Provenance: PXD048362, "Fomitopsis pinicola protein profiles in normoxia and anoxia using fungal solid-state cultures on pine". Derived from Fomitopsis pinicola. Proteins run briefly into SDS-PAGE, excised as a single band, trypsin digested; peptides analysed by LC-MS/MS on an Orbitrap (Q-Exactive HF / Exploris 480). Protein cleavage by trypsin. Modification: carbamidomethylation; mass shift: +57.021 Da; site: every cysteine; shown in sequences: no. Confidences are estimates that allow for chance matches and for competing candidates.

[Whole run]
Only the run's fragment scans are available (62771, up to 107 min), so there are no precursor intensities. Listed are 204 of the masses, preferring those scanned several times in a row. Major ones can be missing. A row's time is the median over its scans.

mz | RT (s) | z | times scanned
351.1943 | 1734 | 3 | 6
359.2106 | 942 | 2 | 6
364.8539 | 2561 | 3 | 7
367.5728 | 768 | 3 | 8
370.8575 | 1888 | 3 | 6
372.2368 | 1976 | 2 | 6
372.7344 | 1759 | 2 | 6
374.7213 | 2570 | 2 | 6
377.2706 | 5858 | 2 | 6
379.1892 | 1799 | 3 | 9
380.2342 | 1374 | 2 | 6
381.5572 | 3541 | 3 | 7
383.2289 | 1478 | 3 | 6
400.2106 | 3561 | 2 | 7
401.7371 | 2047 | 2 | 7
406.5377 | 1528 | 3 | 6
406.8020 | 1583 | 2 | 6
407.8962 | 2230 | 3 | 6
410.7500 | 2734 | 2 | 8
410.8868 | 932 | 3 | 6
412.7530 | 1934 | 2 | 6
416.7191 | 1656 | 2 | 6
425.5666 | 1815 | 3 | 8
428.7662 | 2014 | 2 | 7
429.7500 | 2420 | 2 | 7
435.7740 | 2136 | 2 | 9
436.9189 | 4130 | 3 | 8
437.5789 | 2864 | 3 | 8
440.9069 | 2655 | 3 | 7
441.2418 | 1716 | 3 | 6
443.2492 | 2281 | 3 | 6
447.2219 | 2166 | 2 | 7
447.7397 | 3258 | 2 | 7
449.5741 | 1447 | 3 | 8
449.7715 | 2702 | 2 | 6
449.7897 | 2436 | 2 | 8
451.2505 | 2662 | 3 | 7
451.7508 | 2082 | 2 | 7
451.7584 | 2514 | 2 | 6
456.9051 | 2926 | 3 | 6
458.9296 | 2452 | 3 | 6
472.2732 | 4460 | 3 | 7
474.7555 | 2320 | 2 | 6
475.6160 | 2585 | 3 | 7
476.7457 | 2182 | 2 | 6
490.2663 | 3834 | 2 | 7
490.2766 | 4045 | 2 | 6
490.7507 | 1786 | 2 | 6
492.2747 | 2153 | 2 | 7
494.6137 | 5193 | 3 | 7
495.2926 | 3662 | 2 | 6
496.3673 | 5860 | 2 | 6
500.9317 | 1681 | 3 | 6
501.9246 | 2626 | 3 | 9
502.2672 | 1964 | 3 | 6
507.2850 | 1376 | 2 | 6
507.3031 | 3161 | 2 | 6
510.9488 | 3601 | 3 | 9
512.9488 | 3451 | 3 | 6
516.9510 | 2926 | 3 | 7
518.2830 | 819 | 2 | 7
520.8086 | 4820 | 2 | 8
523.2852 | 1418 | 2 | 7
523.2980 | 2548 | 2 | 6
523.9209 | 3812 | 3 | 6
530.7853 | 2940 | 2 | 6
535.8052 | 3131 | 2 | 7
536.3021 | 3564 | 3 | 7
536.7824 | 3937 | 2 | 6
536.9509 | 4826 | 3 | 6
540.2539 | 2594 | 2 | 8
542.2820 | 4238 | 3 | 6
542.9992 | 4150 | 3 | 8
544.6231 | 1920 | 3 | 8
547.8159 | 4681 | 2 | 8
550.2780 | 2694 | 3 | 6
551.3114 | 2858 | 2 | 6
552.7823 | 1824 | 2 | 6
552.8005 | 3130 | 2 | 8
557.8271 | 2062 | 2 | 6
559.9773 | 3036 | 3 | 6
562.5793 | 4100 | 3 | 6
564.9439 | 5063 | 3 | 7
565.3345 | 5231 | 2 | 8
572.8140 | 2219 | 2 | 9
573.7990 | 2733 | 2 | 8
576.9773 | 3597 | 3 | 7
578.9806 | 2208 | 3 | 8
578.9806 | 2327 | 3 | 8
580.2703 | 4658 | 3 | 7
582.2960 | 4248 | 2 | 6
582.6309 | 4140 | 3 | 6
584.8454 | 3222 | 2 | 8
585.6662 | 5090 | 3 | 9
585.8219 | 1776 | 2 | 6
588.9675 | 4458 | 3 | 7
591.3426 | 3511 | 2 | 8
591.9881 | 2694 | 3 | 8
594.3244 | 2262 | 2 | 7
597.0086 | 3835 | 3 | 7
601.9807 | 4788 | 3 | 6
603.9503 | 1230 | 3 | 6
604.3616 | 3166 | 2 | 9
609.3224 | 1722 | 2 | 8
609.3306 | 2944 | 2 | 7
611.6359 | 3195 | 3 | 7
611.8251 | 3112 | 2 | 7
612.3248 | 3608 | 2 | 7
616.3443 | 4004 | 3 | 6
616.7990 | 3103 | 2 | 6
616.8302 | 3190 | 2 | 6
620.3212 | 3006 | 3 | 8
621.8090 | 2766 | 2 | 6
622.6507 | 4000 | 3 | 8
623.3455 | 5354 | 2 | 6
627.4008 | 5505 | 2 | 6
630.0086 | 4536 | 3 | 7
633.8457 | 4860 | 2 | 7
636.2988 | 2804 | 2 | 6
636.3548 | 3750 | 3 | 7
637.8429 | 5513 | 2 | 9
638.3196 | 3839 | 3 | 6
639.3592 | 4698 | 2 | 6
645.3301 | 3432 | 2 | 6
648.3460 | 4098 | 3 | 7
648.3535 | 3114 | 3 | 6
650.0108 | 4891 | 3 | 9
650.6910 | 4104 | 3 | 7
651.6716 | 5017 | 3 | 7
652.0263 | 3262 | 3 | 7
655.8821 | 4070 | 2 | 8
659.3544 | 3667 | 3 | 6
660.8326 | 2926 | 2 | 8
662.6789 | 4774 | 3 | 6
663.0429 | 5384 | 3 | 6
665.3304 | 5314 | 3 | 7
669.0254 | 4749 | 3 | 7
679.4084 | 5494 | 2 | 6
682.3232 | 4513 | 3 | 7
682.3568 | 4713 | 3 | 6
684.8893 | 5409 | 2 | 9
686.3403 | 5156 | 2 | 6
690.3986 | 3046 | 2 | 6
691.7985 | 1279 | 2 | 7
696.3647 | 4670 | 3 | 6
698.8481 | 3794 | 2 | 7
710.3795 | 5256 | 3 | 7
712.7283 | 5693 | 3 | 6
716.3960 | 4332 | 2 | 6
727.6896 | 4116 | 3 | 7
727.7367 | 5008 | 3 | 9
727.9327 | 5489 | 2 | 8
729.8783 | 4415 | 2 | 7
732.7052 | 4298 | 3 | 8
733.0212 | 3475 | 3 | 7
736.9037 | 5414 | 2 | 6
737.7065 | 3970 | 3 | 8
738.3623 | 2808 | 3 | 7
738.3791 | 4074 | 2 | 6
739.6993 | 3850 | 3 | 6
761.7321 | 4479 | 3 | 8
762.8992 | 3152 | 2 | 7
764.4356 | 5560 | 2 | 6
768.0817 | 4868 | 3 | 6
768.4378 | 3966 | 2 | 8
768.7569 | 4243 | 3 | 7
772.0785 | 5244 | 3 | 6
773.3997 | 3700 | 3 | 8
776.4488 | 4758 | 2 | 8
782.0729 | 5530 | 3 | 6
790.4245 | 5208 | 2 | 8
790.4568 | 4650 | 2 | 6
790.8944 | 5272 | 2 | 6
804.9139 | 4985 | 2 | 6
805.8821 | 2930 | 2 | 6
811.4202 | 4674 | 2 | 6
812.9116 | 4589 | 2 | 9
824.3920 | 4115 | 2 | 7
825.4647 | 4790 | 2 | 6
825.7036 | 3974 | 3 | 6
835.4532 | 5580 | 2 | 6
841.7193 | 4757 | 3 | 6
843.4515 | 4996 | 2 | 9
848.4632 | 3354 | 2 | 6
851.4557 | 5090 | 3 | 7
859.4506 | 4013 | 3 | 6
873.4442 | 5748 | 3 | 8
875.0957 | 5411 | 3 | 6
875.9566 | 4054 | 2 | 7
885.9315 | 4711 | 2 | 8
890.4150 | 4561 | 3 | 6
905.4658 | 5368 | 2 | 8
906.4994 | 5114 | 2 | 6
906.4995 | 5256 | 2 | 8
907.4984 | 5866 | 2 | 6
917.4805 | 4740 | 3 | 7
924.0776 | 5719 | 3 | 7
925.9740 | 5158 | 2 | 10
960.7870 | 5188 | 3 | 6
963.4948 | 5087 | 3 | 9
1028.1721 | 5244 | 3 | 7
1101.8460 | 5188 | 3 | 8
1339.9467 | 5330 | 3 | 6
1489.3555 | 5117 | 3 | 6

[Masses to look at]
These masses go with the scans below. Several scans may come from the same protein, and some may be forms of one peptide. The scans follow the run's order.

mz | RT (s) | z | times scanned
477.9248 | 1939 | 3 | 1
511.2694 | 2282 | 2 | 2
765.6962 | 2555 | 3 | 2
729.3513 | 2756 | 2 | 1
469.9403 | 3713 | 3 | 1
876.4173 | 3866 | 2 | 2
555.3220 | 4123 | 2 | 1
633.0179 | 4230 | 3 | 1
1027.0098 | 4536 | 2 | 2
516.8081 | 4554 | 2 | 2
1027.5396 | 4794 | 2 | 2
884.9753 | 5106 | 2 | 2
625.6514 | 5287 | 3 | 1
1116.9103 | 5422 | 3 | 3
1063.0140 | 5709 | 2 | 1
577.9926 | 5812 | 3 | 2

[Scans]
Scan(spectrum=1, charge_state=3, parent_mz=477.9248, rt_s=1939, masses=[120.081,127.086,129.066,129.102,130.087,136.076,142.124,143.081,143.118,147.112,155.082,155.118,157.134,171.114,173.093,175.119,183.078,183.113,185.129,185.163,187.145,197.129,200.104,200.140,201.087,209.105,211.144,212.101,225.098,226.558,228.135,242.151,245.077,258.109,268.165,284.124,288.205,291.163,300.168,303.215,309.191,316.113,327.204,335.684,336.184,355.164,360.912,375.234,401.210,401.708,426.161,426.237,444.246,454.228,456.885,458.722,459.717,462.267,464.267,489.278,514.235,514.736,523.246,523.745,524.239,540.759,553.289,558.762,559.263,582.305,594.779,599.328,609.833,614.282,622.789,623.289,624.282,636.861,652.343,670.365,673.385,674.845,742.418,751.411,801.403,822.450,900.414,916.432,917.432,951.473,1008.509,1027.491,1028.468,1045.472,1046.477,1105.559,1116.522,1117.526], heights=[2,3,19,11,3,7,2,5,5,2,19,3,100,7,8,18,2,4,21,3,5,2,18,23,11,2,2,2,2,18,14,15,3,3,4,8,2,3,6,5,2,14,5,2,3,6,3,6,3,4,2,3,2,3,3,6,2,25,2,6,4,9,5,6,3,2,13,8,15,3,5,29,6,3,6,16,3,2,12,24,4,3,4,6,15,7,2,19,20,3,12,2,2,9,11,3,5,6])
Peaks accounted for: 175.119 (y1) | 303.215 (y2) | 489.278 (y4) | 652.343 (y5) | 751.411 (y6) | 822.450 (y7) | 1008.509 (y9) | 1105.559 (y10) | 553.289 (y10^2) | 228.135 (b2) | 327.204 (b3) | 309.191 (b3-H2O) | 200.140 (a2) | 136.076 (imm. Y)
Peptide: NLVPGEAVYGEKR - 99%
Probable co-eluting peptide: ALGAAEDMAHSSLR, charge 3, m/z 476.90; its peaks: 185.129 (b2) | 242.151 (b3) | 288.205 (y2) | 375.234 (y3) | 462.267 (y4) | 599.328 (y5) | 670.365 (y6) | 801.403 (y7) | 916.432 (y8) | 1045.472 (y9)

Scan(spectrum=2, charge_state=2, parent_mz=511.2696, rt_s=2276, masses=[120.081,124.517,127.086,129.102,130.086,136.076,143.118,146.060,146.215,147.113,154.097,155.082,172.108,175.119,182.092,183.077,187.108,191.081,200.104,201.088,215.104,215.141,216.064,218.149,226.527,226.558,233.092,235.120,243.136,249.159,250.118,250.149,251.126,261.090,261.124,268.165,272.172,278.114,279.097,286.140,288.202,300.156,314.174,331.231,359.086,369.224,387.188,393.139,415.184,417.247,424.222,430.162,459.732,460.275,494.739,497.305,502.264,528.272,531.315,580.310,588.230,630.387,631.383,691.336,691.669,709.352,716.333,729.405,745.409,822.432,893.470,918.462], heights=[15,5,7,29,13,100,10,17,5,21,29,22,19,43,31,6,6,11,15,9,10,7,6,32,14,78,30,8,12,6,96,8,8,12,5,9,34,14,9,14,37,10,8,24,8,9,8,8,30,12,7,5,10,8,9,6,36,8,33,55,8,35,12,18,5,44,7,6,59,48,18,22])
Peaks accounted for: 175.119 (y1) | 288.202 (y2) | 417.247 (y3) | 580.310 (y4) | 709.352 (y5) | 822.432 (y6) | 893.470 (y7) | 200.104 (b2) | 691.336 (y5-H2O) | 182.092 (b2-H2O) | 183.077 (b2-NH3) | 424.222 (b4-H2O) | 716.333 (b6-H2O) | 172.108 (a2) | 502.264 (p-H2O^2) | 136.076 (imm. Y)
Peptide: QALEYEIR - 99%
Probable co-eluting peptide: NYDVAEIAK, charge 2, m/z 511.76; its peaks: 147.113 (y1) | 218.149 (y2) | 278.114 (b2) | 393.139 (b3) | 460.275 (y4) | 531.315 (y5) | 630.387 (y6) | 745.409 (y7)

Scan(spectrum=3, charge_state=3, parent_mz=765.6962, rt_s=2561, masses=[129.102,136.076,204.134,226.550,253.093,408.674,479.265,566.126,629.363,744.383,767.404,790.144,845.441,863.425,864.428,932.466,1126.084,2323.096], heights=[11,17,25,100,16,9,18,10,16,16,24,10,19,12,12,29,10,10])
Peaks accounted for: 204.134 (y2) | 629.363 (y7) | 744.383 (y8) | 845.441 (y9) | 932.466 (y10) | 479.265 (b4) | 863.425 (b8) | 129.102 (y1-H2O) | 864.428 (b8 13C)
Peptide: LLHDPATDAEDNASTDGSPALGK - 90%

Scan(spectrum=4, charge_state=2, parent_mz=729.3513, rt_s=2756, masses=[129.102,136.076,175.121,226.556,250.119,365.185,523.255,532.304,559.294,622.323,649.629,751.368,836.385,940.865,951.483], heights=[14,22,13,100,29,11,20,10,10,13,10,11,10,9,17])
Peaks accounted for: 365.185 (y3) | 523.255 (y5) | 622.323 (y6) | 751.368 (y7) | 951.483 (y9) | 836.385 (b7) | 129.102 (y1-H2O) | 250.119 (a2) | 136.076 (imm. Y)
Peptide: NYTQSLEVASMSK - 90%

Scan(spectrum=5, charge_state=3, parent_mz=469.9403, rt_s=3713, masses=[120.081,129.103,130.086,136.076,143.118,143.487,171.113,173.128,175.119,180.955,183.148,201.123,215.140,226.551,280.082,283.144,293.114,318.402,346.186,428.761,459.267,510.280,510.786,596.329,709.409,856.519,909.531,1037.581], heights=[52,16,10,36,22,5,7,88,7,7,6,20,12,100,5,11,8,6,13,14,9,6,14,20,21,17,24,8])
Peaks accounted for: 175.119 (y1) | 346.186 (y3) | 459.267 (y4) | 596.329 (y5) | 709.409 (y6) | 909.531 (y8) | 1037.581 (y9) | 201.123 (b2) | 510.786 (y9-NH3^2) | 173.128 (a2)
Peptide: SIAVQSLLHIGNR - 99%

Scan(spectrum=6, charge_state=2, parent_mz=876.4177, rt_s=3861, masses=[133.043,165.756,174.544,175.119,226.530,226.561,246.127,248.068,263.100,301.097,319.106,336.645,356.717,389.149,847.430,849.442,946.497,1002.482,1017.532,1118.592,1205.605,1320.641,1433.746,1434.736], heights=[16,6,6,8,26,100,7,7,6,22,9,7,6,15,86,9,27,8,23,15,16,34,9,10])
Peaks accounted for: 175.119 (y1) | 847.430 (y7) | 946.497 (y8) | 1017.532 (y9) | 1118.592 (y10) | 1205.605 (y11) | 1320.641 (y12) | 319.106 (b3) | 301.097 (b3-H2O) | 248.068 (internal SC) | 389.149 (internal CID) | 133.043 (imm. C(cam))
Peptide: ASCIDSTAVPEEVFAR - 99%

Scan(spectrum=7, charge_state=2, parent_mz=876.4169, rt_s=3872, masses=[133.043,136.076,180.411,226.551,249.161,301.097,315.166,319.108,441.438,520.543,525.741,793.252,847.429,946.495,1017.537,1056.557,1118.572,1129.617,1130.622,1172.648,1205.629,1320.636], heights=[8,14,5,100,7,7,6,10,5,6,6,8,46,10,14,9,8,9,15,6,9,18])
The same precursor as scan 6 and at about the same time. Recurring here: scan 6's b3, y7, y8, y9, y10, y11 and y12.
Peaks accounted for: 847.429 (y7) | 946.495 (y8) | 1017.537 (y9) | 1118.572 (y10) | 1205.629 (y11) | 1320.636 (y12) | 319.108 (b3) | 301.097 (b3-H2O) | 133.043 (imm. C(cam))
Peptide: ASCIDSTAVPEEVFAR - 90%

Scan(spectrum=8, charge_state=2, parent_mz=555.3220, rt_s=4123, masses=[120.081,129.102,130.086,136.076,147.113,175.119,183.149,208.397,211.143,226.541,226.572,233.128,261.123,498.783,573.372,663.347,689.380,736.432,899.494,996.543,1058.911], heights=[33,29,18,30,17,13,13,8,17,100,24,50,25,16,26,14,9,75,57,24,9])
Peaks accounted for: 175.119 (y1) | 573.372 (y5) | 736.432 (y6) | 899.494 (y7) | 996.543 (y8) | 498.783 (y8^2) | 211.143 (b2) | 183.149 (a2) | 233.128 (internal PY-CO) | 261.123 (internal PY) | 136.076 (imm. Y)
Peptide: IPYYATLLR - 99%

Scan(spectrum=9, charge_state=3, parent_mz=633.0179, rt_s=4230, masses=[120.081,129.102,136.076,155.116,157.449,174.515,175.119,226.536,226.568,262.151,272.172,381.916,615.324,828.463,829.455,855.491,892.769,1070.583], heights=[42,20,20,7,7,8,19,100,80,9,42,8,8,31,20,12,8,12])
Peaks accounted for: 175.119 (y1) | 262.151 (y2) | 828.463 (y7) | 855.491 (b8)
Peptide: KSIINLGEVDPVQELSR - 90%

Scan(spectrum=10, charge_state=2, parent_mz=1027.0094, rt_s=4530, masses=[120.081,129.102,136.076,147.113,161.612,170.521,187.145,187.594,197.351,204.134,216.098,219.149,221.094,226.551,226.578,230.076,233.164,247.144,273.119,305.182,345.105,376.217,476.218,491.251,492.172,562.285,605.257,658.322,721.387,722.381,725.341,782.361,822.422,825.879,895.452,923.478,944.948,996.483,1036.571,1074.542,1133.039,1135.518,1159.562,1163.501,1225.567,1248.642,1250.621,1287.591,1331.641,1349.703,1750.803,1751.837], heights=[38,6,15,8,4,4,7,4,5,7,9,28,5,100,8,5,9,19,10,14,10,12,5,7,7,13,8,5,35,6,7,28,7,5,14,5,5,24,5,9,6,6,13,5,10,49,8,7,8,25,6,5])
Peaks accounted for: 147.113 (y1) | 721.387 (y7) | 822.422 (y8) | 923.478 (y9) | 1036.571 (y10) | 1248.642 (y12) | 1349.703 (y13) | 605.257 (b5) | 129.102 (y1-H2O) | 233.164 (a2) | 345.105 (internal DND) | 492.172 (internal FDND) | 120.081 (imm. F) | 136.076 (imm. Y)
Peptide: LFDNDVTPDLTTPSGYAVK - 90%

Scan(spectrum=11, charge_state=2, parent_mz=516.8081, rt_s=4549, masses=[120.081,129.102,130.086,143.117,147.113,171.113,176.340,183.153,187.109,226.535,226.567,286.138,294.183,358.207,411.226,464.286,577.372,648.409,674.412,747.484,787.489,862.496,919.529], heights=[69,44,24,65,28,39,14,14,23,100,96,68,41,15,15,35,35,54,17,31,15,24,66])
Peaks accounted for: none made
Peptide: no confident match

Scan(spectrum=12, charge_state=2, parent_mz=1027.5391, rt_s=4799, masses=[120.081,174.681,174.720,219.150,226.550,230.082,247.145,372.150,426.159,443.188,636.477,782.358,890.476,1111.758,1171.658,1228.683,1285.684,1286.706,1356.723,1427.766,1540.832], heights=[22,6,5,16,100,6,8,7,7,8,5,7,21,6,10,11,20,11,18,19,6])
Peaks accounted for: 890.476 (y8) | 1171.658 (y11) | 1228.683 (y12) | 1285.684 (y13) | 1356.723 (y14) | 1427.766 (y15) | 1540.832 (y16) | 372.150 (b4) | 443.188 (b5) | 426.159 (b5-NH3) | 120.081 (imm. F)
Peptide: AANDAAIAAGGPAIPAITEGFR - 90%

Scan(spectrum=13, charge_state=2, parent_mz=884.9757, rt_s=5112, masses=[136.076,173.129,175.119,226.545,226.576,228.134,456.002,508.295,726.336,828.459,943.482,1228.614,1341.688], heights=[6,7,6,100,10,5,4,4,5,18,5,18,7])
Peaks accounted for: 175.119 (y1) | 828.459 (y7) | 943.482 (y8) | 1228.614 (y11) | 1341.688 (y12) | 173.129 (a2)
Peptide: SIINLGEVDPVQELSR - 90%

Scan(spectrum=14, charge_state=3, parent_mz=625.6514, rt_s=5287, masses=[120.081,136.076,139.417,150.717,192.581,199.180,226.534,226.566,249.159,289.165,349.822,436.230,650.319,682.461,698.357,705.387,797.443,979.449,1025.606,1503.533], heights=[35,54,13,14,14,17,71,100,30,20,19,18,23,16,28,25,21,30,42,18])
Peaks accounted for: 289.165 (y3) | 436.230 (y4) | 698.357 (y6) | 797.443 (y7) | 705.387 (y13^2) | 650.319 (b7) | 979.449 (b10) | 120.081 (imm. F) | 136.076 (imm. Y)
Peptide: EGHAAALVDDVVYVFGGR - 90%

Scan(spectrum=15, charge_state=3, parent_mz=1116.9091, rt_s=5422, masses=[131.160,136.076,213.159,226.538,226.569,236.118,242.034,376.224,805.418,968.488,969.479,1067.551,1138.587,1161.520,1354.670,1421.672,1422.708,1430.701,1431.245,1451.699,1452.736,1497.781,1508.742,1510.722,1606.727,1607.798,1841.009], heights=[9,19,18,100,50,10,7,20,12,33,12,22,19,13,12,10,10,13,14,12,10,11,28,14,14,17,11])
Peaks accounted for: 805.418 (y7) | 968.488 (y8) | 1067.551 (y9) | 1354.670 (y12) | 1451.699 (y13) | 1508.742 (y14) | 1607.798 (y15) | 1430.701 (y29^2) | 213.159 (b2) | 376.224 (b3) | 1841.009 (b19) | 136.076 (imm. Y)
Peptide: VLYLGAASGTSVSHVADIVGPEGTVYAVEFSPR - 90%

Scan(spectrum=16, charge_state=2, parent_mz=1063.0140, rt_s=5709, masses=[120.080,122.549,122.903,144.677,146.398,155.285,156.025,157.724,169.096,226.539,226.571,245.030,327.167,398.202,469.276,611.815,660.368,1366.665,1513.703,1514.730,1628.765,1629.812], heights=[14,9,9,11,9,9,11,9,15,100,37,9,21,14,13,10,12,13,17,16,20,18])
Peaks accounted for: 660.368 (y5) | 1628.765 (y14) | 169.096 (b2) | 327.167 (b4) | 398.202 (b5) | 120.080 (imm. F)
Peptide: APTGAVGDSTFDAFQWDVLK - 90%

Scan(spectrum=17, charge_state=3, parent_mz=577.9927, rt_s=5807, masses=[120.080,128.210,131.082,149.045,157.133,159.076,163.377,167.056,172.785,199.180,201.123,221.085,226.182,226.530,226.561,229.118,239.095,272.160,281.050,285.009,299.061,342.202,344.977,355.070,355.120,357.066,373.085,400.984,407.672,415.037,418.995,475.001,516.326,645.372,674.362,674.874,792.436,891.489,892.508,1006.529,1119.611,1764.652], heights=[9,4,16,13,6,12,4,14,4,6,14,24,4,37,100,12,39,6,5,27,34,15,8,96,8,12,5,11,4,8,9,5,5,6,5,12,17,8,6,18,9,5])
Peaks accounted for: 516.326 (y4) | 645.372 (y5) | 792.436 (y6) | 1006.529 (y8) | 1119.611 (y9) | 674.362 (y11^2) | 159.076 (b2) | 272.160 (b3) | 131.082 (a2) | 120.080 (imm. F)
Peptide: SAILDIIDVFEVNRK - 85%; or SAILDILDVFEVNRK - 15%
Mass alone cannot separate the I and L versions.

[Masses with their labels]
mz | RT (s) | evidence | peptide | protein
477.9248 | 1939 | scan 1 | NLVPGEAVYGEKR | rRNA 2'-O-methyltransferase fibrillarin (S8DS06)
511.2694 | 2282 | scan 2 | QALEYEIR | MIF4G domain-containing protein (S8FY88)
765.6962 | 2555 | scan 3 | LLHDPATDAEDNASTDGSPALGK | MIF4G domain-containing protein (S8FY88)
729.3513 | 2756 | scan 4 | NYTQSLEVASMSK | MIF4G domain-containing protein (S8FY88)
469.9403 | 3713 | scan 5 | SIAVQSLLHIGNR | MIF4G domain-containing protein (S8FY88)
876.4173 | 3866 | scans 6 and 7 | ASCIDSTAVPEEVFAR | rRNA 2'-O-methyltransferase fibrillarin (S8DS06)
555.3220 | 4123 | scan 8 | IPYYATLLR | MIF4G domain-containing protein (S8FY88)
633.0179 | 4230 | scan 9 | KSIINLGEVDPVQELSR | MIF4G domain-containing protein (S8FY88)
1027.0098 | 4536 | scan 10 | LFDNDVTPDLTTPSGYAVK | MIF4G domain-containing protein (S8FY88)
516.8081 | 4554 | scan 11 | not assigned | -
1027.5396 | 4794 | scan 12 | AANDAAIAAGGPAIPAITEGFR | MIF4G domain-containing protein (S8FY88)
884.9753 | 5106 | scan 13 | SIINLGEVDPVQELSR | MIF4G domain-containing protein (S8FY88)
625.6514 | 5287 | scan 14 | EGHAAALVDDVVYVFGGR | Tip elongation aberrant protein 1 (S8EL50)
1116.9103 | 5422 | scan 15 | VLYLGAASGTSVSHVADIVGPEGTVYAVEFSPR | rRNA 2'-O-methyltransferase fibrillarin (S8DS06)
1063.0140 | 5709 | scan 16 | APTGAVGDSTFDAFQWDVLK | MIF4G domain-containing protein (S8FY88)
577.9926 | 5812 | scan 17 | SAILDIIDVFEVNRK | MIF4G domain-containing protein (S8FY88)

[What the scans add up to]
- Scans 1, 6, 7 and 15: 3 peptides of rRNA 2'-O-methyltransferase fibrillarin (FOMPIDRAFT_1168642, S8DS06, Fomitopsis schrenkii). These scans cover residues 108-120, 163-195 and 266-281 of its 317 residues.
- Scans 2, 3, 4, 5, 8, 9, 10, 12, 13, 16 and 17: 11 peptides of MIF4G domain-containing protein (FOMPIDRAFT_1116698, S8FY88, Fomitopsis schrenkii). These scans cover residues 38-54, 61-82, 92-123, 329-362, 504-511, 599-611, 688-707 and 855-867 of its 890 residues.